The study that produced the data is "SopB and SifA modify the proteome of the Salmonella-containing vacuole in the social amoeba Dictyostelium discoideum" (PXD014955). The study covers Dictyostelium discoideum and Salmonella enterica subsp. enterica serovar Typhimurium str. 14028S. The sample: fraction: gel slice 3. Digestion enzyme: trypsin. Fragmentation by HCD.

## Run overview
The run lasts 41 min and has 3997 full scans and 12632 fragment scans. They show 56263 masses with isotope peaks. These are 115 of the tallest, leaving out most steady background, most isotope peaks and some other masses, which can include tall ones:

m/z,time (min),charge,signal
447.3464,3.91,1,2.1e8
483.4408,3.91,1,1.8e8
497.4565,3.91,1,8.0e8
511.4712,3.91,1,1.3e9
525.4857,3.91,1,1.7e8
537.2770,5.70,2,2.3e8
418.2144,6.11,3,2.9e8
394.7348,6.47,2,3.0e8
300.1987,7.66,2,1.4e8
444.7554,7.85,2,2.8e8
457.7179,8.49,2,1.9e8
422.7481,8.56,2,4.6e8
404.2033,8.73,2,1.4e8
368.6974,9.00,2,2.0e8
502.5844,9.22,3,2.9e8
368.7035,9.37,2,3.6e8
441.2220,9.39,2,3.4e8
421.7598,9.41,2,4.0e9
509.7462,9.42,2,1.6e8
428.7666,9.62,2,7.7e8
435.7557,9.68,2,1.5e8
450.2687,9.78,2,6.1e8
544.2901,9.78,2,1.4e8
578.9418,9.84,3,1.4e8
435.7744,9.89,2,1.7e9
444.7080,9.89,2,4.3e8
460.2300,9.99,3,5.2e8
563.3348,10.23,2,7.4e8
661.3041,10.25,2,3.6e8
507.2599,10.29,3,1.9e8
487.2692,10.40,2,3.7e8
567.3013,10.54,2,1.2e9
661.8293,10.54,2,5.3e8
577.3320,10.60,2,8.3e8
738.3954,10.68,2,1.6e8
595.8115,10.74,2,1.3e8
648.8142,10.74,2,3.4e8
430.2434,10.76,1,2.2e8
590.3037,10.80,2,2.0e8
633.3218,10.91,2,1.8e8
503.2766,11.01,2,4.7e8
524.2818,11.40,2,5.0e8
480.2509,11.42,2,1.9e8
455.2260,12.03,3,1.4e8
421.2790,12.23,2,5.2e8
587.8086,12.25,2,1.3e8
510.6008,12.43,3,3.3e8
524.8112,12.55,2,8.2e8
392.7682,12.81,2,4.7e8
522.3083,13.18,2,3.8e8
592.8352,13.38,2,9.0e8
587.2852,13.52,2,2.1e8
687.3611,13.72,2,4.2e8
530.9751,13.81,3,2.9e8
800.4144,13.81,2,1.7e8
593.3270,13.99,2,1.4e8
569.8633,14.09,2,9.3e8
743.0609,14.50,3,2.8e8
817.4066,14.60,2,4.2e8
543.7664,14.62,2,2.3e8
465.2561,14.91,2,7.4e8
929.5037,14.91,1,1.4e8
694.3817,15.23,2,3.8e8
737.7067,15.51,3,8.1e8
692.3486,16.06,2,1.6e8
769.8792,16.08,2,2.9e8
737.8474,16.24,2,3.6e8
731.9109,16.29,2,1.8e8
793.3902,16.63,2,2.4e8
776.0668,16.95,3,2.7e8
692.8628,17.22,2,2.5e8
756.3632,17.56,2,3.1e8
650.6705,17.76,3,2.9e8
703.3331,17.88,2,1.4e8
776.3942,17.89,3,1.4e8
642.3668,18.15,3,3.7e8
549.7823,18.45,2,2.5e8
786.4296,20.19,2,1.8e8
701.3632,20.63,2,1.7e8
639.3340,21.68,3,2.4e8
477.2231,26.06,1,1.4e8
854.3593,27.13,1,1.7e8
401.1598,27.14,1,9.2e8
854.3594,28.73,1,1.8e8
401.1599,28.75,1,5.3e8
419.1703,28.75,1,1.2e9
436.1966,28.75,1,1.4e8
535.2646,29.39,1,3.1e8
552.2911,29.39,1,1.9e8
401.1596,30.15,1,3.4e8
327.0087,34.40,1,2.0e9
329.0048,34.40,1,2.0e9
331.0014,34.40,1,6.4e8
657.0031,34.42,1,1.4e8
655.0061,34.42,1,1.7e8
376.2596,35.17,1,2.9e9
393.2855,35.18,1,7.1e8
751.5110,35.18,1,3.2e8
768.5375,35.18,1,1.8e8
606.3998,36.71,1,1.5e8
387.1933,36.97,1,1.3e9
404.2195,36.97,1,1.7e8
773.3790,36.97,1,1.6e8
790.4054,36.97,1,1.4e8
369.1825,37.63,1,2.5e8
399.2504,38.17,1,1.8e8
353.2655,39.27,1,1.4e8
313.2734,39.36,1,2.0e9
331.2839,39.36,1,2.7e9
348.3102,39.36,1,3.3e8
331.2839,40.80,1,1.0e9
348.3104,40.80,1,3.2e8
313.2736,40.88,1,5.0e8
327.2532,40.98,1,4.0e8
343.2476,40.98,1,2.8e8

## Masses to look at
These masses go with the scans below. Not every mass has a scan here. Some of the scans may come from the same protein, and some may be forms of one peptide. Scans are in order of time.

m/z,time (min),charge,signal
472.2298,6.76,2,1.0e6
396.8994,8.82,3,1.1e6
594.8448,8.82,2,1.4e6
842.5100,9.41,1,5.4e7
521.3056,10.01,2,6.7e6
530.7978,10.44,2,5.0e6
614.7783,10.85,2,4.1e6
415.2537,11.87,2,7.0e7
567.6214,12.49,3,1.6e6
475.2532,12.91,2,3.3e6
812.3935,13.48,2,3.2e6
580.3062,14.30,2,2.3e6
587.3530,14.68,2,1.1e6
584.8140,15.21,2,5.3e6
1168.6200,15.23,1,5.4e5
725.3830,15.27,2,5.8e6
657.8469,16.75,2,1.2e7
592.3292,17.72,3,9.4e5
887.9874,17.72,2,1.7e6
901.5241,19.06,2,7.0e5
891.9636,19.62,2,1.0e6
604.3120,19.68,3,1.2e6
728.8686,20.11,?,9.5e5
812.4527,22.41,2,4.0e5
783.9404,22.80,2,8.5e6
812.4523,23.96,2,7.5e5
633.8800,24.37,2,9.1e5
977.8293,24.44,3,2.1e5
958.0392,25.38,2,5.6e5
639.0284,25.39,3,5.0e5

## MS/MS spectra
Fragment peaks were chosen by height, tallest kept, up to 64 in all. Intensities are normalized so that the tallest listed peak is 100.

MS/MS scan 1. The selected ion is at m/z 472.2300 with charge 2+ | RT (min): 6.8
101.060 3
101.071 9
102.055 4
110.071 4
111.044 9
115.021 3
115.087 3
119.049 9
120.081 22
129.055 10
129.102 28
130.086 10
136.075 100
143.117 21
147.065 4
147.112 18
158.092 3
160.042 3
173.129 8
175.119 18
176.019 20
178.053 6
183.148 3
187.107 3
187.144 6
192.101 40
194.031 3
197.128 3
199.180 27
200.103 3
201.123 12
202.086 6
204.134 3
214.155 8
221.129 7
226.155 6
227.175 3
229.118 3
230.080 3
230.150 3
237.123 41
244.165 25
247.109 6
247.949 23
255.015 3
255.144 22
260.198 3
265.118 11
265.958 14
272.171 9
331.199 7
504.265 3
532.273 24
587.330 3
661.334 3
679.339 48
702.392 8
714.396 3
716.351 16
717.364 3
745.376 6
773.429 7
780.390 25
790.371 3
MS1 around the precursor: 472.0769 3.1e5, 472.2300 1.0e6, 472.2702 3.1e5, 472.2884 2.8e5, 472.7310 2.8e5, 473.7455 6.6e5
Suggested sequence: YTFSNSPK [very strong, 99%]
Protein: Regulator of chromosome condensation domain-containing protein (DDB_G0278125, Q54YQ4)
Identified fragments: 136.075 (immonium Y), 679.339 (y6), 237.123 (a2), 129.102 (y1-18), 244.165 (y2), 780.390 (y7), 532.273 (y5), 120.081 (immonium F), 147.112 (y1), 265.118 (b2), 130.086 (y1-17), 331.199 (y3), 226.155 (y2-18), 247.109 (b2-18), 661.334 (y6-18)

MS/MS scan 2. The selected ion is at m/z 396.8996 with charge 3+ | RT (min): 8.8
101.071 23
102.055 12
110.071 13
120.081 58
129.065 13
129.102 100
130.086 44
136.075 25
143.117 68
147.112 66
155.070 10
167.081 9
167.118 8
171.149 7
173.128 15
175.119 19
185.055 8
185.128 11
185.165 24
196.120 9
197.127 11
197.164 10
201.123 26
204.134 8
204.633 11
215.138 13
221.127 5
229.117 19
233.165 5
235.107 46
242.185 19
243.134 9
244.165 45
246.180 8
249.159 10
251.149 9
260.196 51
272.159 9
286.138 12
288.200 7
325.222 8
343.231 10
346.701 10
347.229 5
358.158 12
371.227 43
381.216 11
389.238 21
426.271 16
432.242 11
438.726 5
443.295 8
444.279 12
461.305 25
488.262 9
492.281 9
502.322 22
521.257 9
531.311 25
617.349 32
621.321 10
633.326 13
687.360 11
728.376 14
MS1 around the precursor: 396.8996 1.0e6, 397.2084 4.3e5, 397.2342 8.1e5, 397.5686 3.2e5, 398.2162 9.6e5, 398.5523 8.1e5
Suggested sequence: KITTQDIELK [very strong, 99%]
Protein: Formin-A (forA, Q54WH2)
Identified fragments: 129.102 (y1-18), 147.112 (y1), 260.196 (y2), 130.086 (y1-17), 371.227 (y3-18), 617.349 (y5), 101.071 (immonium Q), 502.322 (y4), 389.238 (y3), 242.185 (b2), 426.271 (b4-18), 728.376 (y6-17), 102.055 (immonium E), 444.279 (b4), 358.158 (internal DIE), 687.360 (b6), 343.231 (b3), 325.222 (b3-18)

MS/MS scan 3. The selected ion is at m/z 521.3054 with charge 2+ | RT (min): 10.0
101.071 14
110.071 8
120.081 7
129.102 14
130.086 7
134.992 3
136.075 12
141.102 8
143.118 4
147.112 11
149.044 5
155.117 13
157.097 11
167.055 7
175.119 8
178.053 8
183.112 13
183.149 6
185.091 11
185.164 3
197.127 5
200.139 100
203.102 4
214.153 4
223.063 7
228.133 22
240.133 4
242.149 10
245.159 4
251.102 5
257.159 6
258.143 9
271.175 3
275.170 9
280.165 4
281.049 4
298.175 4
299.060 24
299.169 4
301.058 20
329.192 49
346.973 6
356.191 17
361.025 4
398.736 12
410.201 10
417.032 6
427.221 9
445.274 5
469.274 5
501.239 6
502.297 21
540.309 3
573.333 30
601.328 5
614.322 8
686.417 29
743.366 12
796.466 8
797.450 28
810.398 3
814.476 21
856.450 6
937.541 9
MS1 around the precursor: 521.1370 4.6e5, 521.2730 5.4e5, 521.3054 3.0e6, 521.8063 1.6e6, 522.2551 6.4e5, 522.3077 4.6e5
Suggested sequence: NIQLAGGLQK [very strong, 99%]
Protein: Formin-A (forA, Q54WH2)
Identified fragments: 200.139 (a2), 573.333 (y6), 686.417 (y7), 797.450 (y8-17), 228.133 (b2), 814.476 (y8), 502.297 (y5), 356.191 (b3), 129.102 (y1-18), 101.071 (immonium Q), 147.112 (y1), 242.149 (internal IQ), 258.143 (y2-17), 275.170 (y2), 130.086 (y1-17), 257.159 (y2-18), 469.274 (b4), 445.274 (y4), 299.169 (internal GLQ), 214.153 (internal IQ-28), 540.309 (b5)

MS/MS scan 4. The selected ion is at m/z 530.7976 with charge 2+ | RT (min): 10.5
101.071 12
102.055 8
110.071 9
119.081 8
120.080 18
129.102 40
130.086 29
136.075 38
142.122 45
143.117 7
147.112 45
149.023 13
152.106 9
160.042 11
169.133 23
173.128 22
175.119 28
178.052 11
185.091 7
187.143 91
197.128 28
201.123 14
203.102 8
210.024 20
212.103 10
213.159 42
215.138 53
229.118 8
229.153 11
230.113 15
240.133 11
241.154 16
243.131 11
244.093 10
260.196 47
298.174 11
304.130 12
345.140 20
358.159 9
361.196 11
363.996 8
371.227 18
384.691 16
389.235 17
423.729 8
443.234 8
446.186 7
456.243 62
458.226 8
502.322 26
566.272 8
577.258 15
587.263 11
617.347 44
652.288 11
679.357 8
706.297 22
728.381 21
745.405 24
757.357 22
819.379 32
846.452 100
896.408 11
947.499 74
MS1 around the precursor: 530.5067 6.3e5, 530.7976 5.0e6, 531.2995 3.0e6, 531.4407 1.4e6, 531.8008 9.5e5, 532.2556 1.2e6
Against scan 2, this peptide measures about 128.10 Da lighter. Recurring here: scan 2's y1, y2, y3, y4 and y5. Moved by the same mass: that scan's b3 to 215.138 (b2 here).
Suggested sequence: ITTQDIELK [very strong, 99%]
Protein: Formin-A (forA, Q54WH2)
Identified fragments: 846.452 (y7), 187.143 (a2), 947.499 (y8), 215.138 (b2), 260.196 (y2), 147.112 (y1), 617.347 (y5), 129.102 (y1-18), 130.086 (y1-17), 197.128 (b2-18), 502.322 (y4), 745.405 (y6), 728.381 (y6-17), 345.140 (internal TQD), 371.227 (y3-18), 389.235 (y3), 230.113 (internal TQ), 201.123 (internal DI-28), 101.071 (immonium Q), 298.174 (b3-18), 243.131 (internal IE), 244.093 (internal QD), 212.103 (internal TQ-18), 358.159 (internal DIE), 102.055 (immonium E), 458.226 (internal TQDI), 203.102 (internal TT), 229.118 (internal DI), 423.729 (y7^2+), 185.091 (internal TT-18), 446.186 (internal TTQD)

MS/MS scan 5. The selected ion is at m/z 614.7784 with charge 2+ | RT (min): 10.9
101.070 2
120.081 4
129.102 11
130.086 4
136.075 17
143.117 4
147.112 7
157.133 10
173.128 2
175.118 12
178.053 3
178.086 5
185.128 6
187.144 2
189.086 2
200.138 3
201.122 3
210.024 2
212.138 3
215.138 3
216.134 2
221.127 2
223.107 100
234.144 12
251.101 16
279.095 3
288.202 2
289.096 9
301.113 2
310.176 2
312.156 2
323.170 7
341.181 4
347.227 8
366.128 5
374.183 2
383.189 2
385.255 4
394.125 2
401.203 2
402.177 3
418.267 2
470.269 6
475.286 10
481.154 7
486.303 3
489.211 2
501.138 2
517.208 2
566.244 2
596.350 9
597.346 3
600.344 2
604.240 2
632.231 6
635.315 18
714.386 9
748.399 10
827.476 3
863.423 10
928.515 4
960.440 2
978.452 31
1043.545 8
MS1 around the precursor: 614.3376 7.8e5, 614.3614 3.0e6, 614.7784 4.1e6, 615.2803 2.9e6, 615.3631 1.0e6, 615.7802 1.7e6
Suggested sequence: SYDDIC[+57.0215]GAISK [very strong, 99%]
Protein: Formin-A (forA, Q54WH2)
Identified fragments: 223.107 (a2), 978.452 (y9), 635.315 (y6), 136.075 (immonium Y), 251.101 (b2), 234.144 (y2), 129.102 (y1-18), 157.133 (internal AI-28), 863.423 (y8), 748.399 (y7), 475.286 (y5), 289.096 (internal C[+57.0215]GA), 347.227 (y3), 481.154 (b4), 147.112 (y1), 185.128 (internal AI), 366.128 (b3), 130.086 (y1-17), 279.095 (internal YD), 402.177 (internal IC[+57.0215]GA), 201.122 (internal IS), 394.125 (internal YDD), 960.440 (y9-18), 216.134 (y2-18), 418.267 (y4), 173.128 (internal IS-28)

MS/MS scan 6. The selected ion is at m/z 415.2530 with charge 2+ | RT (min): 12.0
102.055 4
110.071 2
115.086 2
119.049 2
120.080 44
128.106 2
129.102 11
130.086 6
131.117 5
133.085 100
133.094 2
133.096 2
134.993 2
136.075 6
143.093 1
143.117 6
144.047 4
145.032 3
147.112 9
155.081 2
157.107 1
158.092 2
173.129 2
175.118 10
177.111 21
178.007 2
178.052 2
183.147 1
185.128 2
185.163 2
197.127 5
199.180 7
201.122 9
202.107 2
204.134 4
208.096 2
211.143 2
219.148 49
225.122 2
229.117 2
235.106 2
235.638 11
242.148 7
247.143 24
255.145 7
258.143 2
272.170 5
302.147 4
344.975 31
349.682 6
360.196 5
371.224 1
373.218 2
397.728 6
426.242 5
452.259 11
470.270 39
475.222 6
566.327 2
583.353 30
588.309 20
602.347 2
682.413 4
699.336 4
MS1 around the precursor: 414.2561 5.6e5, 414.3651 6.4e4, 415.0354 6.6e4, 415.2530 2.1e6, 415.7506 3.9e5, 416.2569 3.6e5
Suggested sequence: FVLPTPR [strong, 90%]
Protein: Membrane bound O-acyl transferase family protein (DDB_G0278541, Q54XX2)
Identified fragments: 219.148 (a2), 120.080 (immonium F), 470.270 (y4), 583.353 (y5), 247.143 (b2), 452.259 (y4-18), 235.638 (y4^2+), 175.118 (y1), 255.145 (y2-17), 272.170 (y2), 566.327 (y5-17), 373.218 (y3), 158.092 (y1-17), 211.143 (internal LP), 183.147 (internal LP-28), 157.107 (y1-18)

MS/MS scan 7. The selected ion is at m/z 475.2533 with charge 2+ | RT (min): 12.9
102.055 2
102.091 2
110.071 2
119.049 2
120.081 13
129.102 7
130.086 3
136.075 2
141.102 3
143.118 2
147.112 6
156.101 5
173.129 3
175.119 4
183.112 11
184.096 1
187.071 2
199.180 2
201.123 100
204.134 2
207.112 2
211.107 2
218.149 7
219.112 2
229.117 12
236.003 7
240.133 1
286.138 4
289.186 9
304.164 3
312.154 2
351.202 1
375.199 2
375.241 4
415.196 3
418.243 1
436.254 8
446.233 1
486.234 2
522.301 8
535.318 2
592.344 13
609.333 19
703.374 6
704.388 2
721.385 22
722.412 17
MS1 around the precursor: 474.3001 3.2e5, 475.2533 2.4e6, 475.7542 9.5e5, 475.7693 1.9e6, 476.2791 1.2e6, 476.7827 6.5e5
Suggested sequence: DIEGVFAAK [very strong, 99%]
Protein: Formin-A (forA, Q54WH2)
Identified fragments: 201.123 (a2), 721.385 (y7), 120.081 (immonium F), 592.344 (y6), 229.117 (b2), 289.186 (y3), 436.254 (y4), 129.102 (y1-18), 218.149 (y2), 147.112 (y1), 703.374 (y7-18), 286.138 (internal EGV), 130.086 (y1-17), 304.164 (internal GVF), 102.055 (immonium E), 211.107 (b2-18), 375.199 (internal GVFA), 219.112 (internal FA), 535.318 (y5), 187.071 (internal EG), 418.243 (y4-18)

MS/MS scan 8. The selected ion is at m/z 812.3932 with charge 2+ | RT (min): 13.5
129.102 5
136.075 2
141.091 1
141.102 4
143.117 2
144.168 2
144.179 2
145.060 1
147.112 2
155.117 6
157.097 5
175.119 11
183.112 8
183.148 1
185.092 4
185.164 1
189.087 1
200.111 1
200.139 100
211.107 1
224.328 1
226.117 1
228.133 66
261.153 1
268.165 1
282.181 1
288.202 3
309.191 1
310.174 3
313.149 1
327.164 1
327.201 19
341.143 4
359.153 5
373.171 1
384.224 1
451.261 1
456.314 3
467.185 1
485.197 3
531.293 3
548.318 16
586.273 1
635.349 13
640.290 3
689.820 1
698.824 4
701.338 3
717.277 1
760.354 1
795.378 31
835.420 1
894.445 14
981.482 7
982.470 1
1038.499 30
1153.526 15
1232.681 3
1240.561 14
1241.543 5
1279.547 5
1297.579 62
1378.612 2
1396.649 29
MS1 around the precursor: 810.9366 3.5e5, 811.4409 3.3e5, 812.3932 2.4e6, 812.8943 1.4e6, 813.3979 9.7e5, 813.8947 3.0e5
Suggested sequence: NIVGSDGSVC[+57.0215]SPYLR [very strong, 99%]
Protein: Formin-A (forA, Q54WH2)
Identified fragments: 200.139 (a2), 228.133 (b2), 1297.579 (y12), 795.378 (y6), 1038.499 (y9), 1396.649 (y13), 327.201 (b3), 548.318 (y4), 1153.526 (y10), 894.445 (y7), 1240.561 (y11), 635.349 (y5), 175.119 (y1), 981.482 (y8), 129.102 (internal VG-28), 359.153 (internal VGSD), 157.097 (internal VG), 185.092 (internal SP), 698.824 (y13^2+), 531.293 (y4-17), 288.202 (y2), 640.290 (y12-18^2+), 310.174 (b3-17), 136.075 (immonium Y), 451.261 (y3), 309.191 (b3-18), 689.820 (y13-18^2+), 384.224 (b4), 211.107 (b2-17), 145.060 (internal GS)

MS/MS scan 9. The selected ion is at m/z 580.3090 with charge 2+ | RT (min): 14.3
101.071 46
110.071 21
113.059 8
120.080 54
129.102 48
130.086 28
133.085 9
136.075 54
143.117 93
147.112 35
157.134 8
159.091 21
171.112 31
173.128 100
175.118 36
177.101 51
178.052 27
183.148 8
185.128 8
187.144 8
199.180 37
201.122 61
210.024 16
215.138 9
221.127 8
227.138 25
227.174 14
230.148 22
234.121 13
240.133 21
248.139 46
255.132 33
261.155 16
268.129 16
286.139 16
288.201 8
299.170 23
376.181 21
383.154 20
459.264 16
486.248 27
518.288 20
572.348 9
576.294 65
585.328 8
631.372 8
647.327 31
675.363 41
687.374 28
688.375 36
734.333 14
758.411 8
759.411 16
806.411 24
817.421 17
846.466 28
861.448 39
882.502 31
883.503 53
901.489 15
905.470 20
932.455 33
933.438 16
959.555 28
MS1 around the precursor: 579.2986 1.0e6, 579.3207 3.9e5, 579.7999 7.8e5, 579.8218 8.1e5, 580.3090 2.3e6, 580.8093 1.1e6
Suggested sequence: GLQWVSLNDK [strong, 90%]
Protein: Formin-A (forA, Q54WH2)
Identified fragments: 143.117 (a2), 576.294 (y5), 129.102 (y1-18), 101.071 (immonium Q), 675.363 (y6), 861.448 (y7), 147.112 (y1), 171.112 (b2), 130.086 (y1-17), 486.248 (y8-18^2+), 299.170 (b3), 376.181 (y3), 159.091 (immonium W)

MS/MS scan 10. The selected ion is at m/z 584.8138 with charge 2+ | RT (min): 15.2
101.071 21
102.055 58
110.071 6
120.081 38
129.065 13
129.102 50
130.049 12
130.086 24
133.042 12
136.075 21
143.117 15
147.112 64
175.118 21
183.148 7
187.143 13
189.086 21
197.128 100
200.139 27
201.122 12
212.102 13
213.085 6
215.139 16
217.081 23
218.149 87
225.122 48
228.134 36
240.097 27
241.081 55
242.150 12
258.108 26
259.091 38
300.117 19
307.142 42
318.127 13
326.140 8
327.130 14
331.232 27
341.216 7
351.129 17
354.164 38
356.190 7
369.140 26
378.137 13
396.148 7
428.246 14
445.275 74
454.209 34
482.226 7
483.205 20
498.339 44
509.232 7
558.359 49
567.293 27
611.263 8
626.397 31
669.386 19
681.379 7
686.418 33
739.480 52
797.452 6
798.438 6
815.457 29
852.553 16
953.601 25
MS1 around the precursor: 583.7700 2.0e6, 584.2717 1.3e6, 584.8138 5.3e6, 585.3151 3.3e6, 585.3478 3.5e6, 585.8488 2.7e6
Suggested sequence: [-17.0265]-QLEEQINIAK [very strong, 99%]
Protein: Formin-A (forA, Q54WH2)
Identified fragments: 197.128 (a2), 218.149 (y2), 445.275 (y4), 147.112 (y1), 102.055 (immonium E), 129.102 (y1-18), 558.359 (y5), 225.122 (b2), 354.164 (b3), 686.418 (y6), 815.457 (y7), 200.139 (y2-18), 331.232 (y3), 130.086 (y1-17), 101.071 (immonium Q), 483.205 (b4), 669.386 (y6-17), 428.246 (y4-17), 201.122 (y2-17), 611.263 (b5), 356.190 (internal QIN), 341.216 (internal INI), 798.438 (y7-17), 797.452 (y7-18)
Probable second peptide in the scan: SETLLQPILR, charge 2, m/z 585.35; its peaks: 175.118 (y1), 217.081 (b2), 318.127 (b3), 498.339 (y4), 626.397 (y5), 739.480 (y6)

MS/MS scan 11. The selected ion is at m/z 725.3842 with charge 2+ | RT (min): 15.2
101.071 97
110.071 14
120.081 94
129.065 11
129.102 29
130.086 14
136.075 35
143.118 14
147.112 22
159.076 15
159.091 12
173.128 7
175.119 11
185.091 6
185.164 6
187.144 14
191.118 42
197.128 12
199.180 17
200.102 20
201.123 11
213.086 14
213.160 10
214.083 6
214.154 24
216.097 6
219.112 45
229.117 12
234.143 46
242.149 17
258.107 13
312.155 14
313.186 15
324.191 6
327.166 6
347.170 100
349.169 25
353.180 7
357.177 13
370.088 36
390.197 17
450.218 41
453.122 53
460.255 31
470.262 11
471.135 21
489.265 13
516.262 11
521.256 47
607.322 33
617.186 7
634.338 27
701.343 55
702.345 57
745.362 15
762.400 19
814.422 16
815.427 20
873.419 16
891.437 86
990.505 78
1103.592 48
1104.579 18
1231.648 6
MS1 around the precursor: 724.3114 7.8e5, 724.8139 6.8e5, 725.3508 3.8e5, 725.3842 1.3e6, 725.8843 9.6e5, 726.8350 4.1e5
Suggested sequence: FAQLVEQLATDSK [very strong, 99%]
Protein: Formin-A (forA, Q54WH2)
Identified fragments: 347.170 (b3), 101.071 (immonium Q), 120.081 (immonium F), 891.437 (y8), 990.505 (y9), 1103.592 (y10), 521.256 (y5), 234.143 (y2), 219.112 (b2), 191.118 (a2), 450.218 (y4), 607.322 (y11-18^2+), 460.255 (b4), 129.102 (y1-18), 634.338 (y6), 349.169 (y3), 214.154 (internal QL-28), 147.112 (y1), 200.102 (internal AQ), 762.400 (y7), 242.149 (internal QL), 313.186 (internal AQL), 130.086 (y1-17), 357.177 (internal VEQ), 258.107 (internal EQ), 229.117 (internal VE), 470.262 (internal QLVE), 201.123 (internal VE-28), 213.160 (internal LV), 1231.648 (y11), 185.164 (internal LV-28)

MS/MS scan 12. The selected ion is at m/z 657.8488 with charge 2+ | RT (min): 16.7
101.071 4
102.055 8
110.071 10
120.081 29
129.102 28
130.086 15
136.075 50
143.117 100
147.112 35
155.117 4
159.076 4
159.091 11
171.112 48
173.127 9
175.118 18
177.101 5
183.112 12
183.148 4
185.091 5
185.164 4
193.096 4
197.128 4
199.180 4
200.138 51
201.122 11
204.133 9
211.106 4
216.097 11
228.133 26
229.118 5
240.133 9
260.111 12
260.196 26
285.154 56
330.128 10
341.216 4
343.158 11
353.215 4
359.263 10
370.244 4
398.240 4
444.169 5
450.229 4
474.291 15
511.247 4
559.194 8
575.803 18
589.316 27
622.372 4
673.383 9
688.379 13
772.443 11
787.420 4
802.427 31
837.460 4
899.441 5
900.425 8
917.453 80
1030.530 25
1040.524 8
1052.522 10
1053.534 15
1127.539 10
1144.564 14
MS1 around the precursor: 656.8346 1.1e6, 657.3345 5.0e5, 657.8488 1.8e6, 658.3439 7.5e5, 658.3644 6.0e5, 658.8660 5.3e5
Suggested sequence: GLNLDNVDDVLK [very strong, 99%]
Protein: Formin-A (forA, Q54WH2)
Identified fragments: 143.117 (a2), 917.453 (y8), 285.154 (b3), 200.138 (internal LN-28), 171.112 (b2), 147.112 (y1), 802.427 (y7), 129.102 (y1-18), 589.316 (y5), 260.196 (y2), 228.133 (internal LN), 1030.530 (y9), 474.291 (y4), 130.086 (y1-17), 688.379 (y6), 201.122 (internal LD-28), 343.158 (internal NLD), 359.263 (y3), 330.128 (internal VDD), 900.425 (y8-17), 444.169 (internal DNVD), 229.118 (internal LD), 899.441 (y8-18), 450.229 (y8-18^2+), 370.244 (a4), 341.216 (internal LNL), 398.240 (b4)

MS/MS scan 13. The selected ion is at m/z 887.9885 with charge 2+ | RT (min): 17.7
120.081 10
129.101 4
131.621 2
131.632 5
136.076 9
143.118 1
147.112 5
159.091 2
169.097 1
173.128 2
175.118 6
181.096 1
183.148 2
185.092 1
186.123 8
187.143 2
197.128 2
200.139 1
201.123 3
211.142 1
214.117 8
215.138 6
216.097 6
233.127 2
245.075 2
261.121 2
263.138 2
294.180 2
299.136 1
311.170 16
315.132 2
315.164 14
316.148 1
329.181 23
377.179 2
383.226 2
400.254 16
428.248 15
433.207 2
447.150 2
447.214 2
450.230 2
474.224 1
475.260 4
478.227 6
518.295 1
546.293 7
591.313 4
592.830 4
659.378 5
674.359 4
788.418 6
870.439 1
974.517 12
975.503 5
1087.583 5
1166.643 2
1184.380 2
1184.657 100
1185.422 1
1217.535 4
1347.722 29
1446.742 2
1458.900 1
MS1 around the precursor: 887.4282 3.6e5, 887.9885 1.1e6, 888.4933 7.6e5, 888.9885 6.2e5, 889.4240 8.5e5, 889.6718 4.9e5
Suggested sequence: ITNVYPLSVELASNVR [very strong, 99%]
Protein: Membrane bound O-acyl transferase family protein (DDB_G0278541, Q54XX2)
Identified fragments: 1184.657 (y11), 1347.722 (y12), 329.181 (b3), 400.254 (a4), 311.170 (b3-18), 428.248 (b4), 315.164 (internal TNV), 974.517 (y9), 136.076 (immonium Y), 214.117 (internal NV), 186.123 (internal NV-28), 546.293 (y5), 478.227 (internal TNVY), 216.097 (internal TN), 215.138 (b2), 788.418 (y7), 175.118 (y1), 659.378 (y6), 591.313 (b5), 674.359 (y12^2+), 475.260 (y4), 592.830 (y11^2+), 201.123 (internal LS), 173.128 (internal LS-28), 183.148 (internal PL-28), 197.128 (b2-18), 187.143 (a2), 263.138 (internal VY), 233.127 (internal YP-28), 261.121 (internal YP), 1166.643 (y11-18), 377.179 (internal NVY), 211.142 (internal PL), 316.148 (internal SVE)

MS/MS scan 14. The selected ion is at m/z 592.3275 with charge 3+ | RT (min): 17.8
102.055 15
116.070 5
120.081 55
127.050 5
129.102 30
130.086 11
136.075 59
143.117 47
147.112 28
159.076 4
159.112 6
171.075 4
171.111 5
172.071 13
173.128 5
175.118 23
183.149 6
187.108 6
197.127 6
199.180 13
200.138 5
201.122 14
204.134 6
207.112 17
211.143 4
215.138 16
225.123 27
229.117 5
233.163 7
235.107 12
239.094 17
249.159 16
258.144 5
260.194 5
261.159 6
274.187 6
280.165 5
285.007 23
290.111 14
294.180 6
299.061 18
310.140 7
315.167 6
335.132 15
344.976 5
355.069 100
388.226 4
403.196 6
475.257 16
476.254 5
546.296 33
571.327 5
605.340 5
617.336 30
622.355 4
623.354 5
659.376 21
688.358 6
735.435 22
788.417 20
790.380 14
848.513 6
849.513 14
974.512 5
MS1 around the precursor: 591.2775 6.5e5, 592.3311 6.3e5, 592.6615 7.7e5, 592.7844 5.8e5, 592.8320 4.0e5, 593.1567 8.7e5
The same neutral mass as scan 13, at another charge and at about the same time. The peaks in common include scan 13's b2, y1, y4, y5, y6, y7 and y9.
Suggested sequence: ITNVYPLSVELASNVR [very strong, 99%]
Protein: Membrane bound O-acyl transferase family protein (DDB_G0278541, Q54XX2)
Identified fragments: 136.075 (immonium Y), 546.296 (y5), 175.118 (y1), 659.376 (y6), 788.417 (y7), 215.138 (b2), 475.257 (y4), 102.055 (immonium E), 197.127 (b2-18), 688.358 (b6), 274.187 (y2), 974.512 (y9), 388.226 (y3)

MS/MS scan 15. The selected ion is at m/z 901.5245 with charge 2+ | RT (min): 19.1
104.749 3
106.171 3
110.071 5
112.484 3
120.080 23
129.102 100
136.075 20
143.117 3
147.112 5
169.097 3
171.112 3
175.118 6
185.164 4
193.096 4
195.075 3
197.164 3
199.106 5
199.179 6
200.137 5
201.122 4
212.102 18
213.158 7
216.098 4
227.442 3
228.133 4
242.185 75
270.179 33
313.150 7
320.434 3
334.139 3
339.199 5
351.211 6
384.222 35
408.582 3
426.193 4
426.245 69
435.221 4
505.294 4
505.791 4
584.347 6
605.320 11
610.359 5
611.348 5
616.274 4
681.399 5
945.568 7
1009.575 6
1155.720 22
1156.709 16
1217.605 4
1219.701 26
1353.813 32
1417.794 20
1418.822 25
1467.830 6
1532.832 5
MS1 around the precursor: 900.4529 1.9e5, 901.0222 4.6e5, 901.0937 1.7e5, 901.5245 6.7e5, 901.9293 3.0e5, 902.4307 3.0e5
Suggested sequence: no confident match

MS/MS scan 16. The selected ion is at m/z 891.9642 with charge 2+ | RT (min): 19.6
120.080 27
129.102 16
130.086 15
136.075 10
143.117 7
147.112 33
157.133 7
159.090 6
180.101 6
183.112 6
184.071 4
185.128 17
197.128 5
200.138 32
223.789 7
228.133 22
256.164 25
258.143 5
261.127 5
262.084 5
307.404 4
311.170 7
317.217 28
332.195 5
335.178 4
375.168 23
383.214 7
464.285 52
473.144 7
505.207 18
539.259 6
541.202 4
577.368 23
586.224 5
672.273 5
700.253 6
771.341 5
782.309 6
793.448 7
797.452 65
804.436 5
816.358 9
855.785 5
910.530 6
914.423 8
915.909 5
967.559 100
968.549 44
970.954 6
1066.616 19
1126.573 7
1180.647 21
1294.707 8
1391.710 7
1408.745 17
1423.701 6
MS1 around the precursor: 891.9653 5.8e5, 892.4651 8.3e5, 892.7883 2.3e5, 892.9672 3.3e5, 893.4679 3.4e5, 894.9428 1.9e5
Suggested sequence: NLM[+15.9949]NNNVGIGYIFGIK [very strong, 99%]
Protein: Formin-A (forA, Q54WH2)
Identified fragments: 967.559 (y9), 797.452 (y7), 464.285 (y4), 147.112 (y1), 200.138 (a2), 317.217 (y3), 120.080 (immonium F), 577.368 (y5), 375.168 (b3), 228.133 (b2), 1066.616 (y10), 1408.745 (y13), 129.102 (y1-18), 130.086 (y1-17), 136.075 (immonium Y), 816.358 (b7), 1294.707 (y12), 311.170 (b3-64), 910.530 (y8), 586.224 (b5-17), 261.127 (internal LM[+15.9949]), 262.084 (internal M[+15.9949]N)

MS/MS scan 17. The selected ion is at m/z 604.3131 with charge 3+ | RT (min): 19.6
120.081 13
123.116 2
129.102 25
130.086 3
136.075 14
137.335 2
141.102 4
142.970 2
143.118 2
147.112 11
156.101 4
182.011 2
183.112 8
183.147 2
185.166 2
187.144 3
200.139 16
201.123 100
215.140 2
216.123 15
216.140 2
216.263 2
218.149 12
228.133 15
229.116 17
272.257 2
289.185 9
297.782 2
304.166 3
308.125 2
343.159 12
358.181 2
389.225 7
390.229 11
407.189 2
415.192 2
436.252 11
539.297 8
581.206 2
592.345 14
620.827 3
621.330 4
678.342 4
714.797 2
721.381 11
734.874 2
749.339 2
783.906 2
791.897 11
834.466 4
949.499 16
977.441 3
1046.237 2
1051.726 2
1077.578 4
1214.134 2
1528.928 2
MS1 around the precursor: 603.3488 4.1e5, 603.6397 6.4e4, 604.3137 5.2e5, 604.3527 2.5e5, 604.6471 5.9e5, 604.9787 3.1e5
Against scan 7, the neutral mass is about 861.43 Da heavier. Recurring here: that scan's b2, y1, y2, y3, y4, y6 and y7.
Suggested sequence: DINLDYKDIEGVFAAK [very strong, 99%]
Protein: Formin-A (forA, Q54WH2)
Identified fragments: 201.123 (a2), 129.102 (y1-18), 229.116 (b2), 200.139 (y2-18), 949.499 (y9), 228.133 (internal IN), 136.075 (immonium Y), 592.345 (y6), 120.081 (immonium F), 343.159 (b3), 218.149 (y2), 436.252 (y4), 791.897 (y14^2+), 721.381 (y7), 147.112 (y1), 289.185 (y3), 539.297 (y10^2+), 621.330 (y11^2+ isotope), 678.342 (y12^2+), 1077.578 (y10), 834.466 (y8), 620.827 (y11^2+), 130.086 (y1-17), 304.166 (internal GVF), 407.189 (internal DYK)

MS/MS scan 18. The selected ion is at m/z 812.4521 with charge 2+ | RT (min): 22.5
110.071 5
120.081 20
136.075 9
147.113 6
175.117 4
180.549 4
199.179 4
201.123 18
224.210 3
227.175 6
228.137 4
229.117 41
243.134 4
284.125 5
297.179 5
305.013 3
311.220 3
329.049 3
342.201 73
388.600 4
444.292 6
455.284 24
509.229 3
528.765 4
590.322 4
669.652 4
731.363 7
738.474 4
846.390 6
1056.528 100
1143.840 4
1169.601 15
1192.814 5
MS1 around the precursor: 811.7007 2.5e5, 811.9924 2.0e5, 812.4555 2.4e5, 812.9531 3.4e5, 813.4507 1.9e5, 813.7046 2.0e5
Suggested sequence: DLLLLPIDD[+57.0215]DVGIR [very weak, 35%]; alternatively DLLLLPIDDD[+57.0215]VGIR [very weak, 35%]; alternatively something else [very weak, 30%]
The peaks do not settle the modification site.
Protein: Formin-A (forA, Q54WH2), if the peptide is right
Identified fragments (top candidate): 1056.528 (y9), 342.201 (b3), 229.117 (b2), 455.284 (b4), 201.123 (a2), 1169.601 (y10), 731.363 (y6), 846.390 (y7), 444.292 (y4), 227.175 (internal LL), 175.117 (y1), 199.179 (internal LL-28), 528.765 (y9^2+)

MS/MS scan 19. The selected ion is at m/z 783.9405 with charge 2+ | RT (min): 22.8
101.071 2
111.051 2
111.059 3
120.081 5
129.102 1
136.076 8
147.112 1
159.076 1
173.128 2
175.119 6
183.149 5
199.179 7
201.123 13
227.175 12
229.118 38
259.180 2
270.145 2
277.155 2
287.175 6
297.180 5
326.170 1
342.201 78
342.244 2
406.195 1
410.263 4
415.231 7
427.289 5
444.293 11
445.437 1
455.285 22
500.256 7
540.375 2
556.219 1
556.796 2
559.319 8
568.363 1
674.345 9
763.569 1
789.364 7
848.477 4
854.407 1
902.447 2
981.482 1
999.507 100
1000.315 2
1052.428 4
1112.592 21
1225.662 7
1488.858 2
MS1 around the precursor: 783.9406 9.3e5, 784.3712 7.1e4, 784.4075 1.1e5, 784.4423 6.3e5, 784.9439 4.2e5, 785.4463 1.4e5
Suggested sequence: DLLLLPIDDDVGIR [very strong, 99%]
Protein: Formin-A (forA, Q54WH2)
Identified fragments: 999.507 (y9), 342.201 (b3), 229.118 (b2), 455.285 (b4), 1112.592 (y10), 201.123 (a2), 227.175 (internal LL), 444.293 (y4), 674.345 (y6), 559.319 (y5), 199.179 (internal LL-28), 500.256 (y9^2+), 789.364 (y7), 1225.662 (y11), 175.119 (y1), 427.289 (a4), 556.796 (y10^2+), 540.375 (a5), 902.447 (y8), 556.219 (internal PIDDD), 326.170 (internal PID), 568.363 (b5)

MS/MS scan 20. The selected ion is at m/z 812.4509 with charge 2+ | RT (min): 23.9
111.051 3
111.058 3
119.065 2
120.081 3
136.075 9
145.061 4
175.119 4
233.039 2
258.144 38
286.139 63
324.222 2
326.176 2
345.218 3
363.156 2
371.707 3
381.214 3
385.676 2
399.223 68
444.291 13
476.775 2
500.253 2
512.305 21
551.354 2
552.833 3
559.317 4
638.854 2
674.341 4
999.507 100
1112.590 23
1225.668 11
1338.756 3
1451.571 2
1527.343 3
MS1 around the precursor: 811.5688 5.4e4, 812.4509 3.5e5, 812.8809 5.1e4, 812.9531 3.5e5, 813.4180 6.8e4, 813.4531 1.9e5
Suggested sequence: [+57.0215]-DLLLLPIDDDVGIR [weak, 45%]; alternatively D[+57.0215]LLLLPIDDDVGIR [very weak, 25%]; alternatively something else [very weak, 30%]
The peaks do not settle the modification site.
Protein: Formin-A (forA, Q54WH2), if the peptide is right
Identified fragments (top candidate): 999.507 (y9), 399.223 (b3), 286.139 (b2), 258.144 (a2), 1112.590 (y10), 512.305 (b4), 444.291 (y4), 1225.668 (y11), 674.341 (y6), 175.119 (y1), 559.317 (y5), 145.061 (a1), 381.214 (b3-18), 1338.756 (y12), 345.218 (y3), 500.253 (y9^2+)

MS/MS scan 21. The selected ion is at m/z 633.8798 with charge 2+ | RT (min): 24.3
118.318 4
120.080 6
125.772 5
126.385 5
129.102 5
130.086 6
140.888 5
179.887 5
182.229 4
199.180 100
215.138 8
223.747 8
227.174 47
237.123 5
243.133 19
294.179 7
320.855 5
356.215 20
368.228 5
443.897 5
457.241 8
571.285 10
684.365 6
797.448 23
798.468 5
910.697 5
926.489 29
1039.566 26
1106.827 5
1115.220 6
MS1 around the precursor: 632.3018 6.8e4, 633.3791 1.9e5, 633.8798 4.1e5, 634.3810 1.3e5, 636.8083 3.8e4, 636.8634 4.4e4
Suggested sequence: LLIELLNYFK at M+1 [very strong, 99%]
Protein: Formin-A (forA, Q54WH2)
Identified fragments: 199.180 (a2), 227.174 (b2), 926.489 (y7), 1039.566 (y8), 797.448 (y6), 356.215 (internal LIE), 243.133 (internal IE), 571.285 (y4), 457.241 (y3), 215.138 (internal IE-28), 294.179 (y2), 130.086 (y1-17), 684.365 (y5), 120.080 (immonium F), 129.102 (y1-18)

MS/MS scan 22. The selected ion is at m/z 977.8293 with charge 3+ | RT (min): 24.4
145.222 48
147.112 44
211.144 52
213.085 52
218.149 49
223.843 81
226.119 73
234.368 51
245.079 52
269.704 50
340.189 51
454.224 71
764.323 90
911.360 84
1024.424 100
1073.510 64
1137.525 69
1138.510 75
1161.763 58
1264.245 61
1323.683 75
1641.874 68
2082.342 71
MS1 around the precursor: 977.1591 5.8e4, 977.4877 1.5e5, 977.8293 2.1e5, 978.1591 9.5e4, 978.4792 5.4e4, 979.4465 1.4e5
Suggested sequence: DKNIGIDEDILPLENLLLM[+15.9949]C[+57.0215]EQEAK at M+2 [strong, 85%]; alternatively something else [very weak, 15%]
Protein: Formin-A (forA, Q54WH2)
Identified fragments: 1024.424 (y8), 764.323 (y6), 911.360 (y7), 1323.683 (b12), 226.119 (b2-18), 454.224 (b4-17), 1137.525 (y9), 211.144 (internal LP), 340.189 (internal PLE), 218.149 (y2), 147.112 (y1)

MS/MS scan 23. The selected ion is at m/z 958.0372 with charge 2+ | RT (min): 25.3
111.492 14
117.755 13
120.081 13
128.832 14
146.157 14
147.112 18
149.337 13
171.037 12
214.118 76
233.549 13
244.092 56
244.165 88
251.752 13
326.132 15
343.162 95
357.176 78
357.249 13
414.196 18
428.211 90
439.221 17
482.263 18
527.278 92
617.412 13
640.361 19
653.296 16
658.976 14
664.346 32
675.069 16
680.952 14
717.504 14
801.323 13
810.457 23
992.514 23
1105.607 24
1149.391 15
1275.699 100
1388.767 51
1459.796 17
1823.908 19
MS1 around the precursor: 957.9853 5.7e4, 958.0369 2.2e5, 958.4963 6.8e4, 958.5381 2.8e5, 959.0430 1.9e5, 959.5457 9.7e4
Suggested sequence: VNELAIGLLNTIC[+57.0215]FLPK [very strong, 99%]
Protein: Formin-A (forA, Q54WH2)
Identified fragments: 1275.699 (y11), 343.162 (b3), 527.278 (b5), 428.211 (internal NELA), 244.165 (y2), 357.176 (internal NEL), 214.118 (b2), 244.092 (internal NE), 664.346 (y5), 1105.607 (y9), 810.457 (b8), 992.514 (y8), 640.361 (b6), 147.112 (y1), 439.221 (b4-17), 326.132 (b3-17), 357.249 (y3), 120.081 (immonium F)

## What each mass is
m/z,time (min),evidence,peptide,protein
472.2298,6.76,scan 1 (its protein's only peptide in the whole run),YTFSNSPK,Regulator of chromosome condensation domain-containing protein (Q54YQ4) (rests on one peptide)
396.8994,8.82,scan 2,KITTQDIELK,forA
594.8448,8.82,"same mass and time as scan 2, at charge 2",KITTQDIELK,forA
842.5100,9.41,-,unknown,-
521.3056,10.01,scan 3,NIQLAGGLQK,forA
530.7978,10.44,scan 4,ITTQDIELK,forA
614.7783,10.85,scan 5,SYDDIC[+57.0215]GAISK,forA
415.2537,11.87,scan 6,FVLPTPR,Membrane bound O-acyl transferase family protein (Q54XX2)
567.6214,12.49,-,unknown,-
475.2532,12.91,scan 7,DIEGVFAAK,forA
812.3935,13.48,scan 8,NIVGSDGSVC[+57.0215]SPYLR,forA
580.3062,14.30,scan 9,GLQWVSLNDK,forA
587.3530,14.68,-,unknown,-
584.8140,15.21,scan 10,[-17.0265]-QLEEQINIAK,forA
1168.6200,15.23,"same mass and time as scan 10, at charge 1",[-17.0265]-QLEEQINIAK,forA
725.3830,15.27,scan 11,FAQLVEQLATDSK,forA
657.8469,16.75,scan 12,GLNLDNVDDVLK,forA
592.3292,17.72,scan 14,ITNVYPLSVELASNVR,Membrane bound O-acyl transferase family protein (Q54XX2)
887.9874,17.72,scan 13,ITNVYPLSVELASNVR,Membrane bound O-acyl transferase family protein (Q54XX2)
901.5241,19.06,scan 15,unknown,-
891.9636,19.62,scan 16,NLM[+15.9949]NNNVGIGYIFGIK,forA
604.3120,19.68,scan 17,DINLDYKDIEGVFAAK,forA
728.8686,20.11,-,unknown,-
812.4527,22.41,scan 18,DLLLLPIDD[+57.0215]DVGIR (only a guess),"forA, if the peptide is right"
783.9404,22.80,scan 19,DLLLLPIDDDVGIR,forA
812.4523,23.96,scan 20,[+57.0215]-DLLLLPIDDDVGIR (only a guess),"forA, if the peptide is right"
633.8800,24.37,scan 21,LLIELLNYFK at M+1,forA
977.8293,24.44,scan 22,DKNIGIDEDILPLENLLLM[+15.9949]C[+57.0215]EQEAK at M+2,forA
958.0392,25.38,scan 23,VNELAIGLLNTIC[+57.0215]FLPK,forA
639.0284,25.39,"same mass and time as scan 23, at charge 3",VNELAIGLLNTIC[+57.0215]FLPK,forA

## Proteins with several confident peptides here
- Scans 2, 3, 4, 5, 7, 8, 9, 10, 11, 12, 16, 17, 19, 21, 22 and 23: 16 peptides of Formin-A (forA, Q54WH2). These scans cover residues 17-31, 151-163, 208-217, 302-317, 334-350, 356-365, 474-485, 506-519, 535-559, 580-589, 605-614, 771-780, 797-812 and 850-860 of its 1218 residues. Scans 18 and 20 may belong here too.
- Scans 6, 13 and 14: 2 peptides of Membrane bound O-acyl transferase family protein (DDB_G0278541, Q54XX2). These scans cover residues 294-309 and 453-459 of its 469 residues.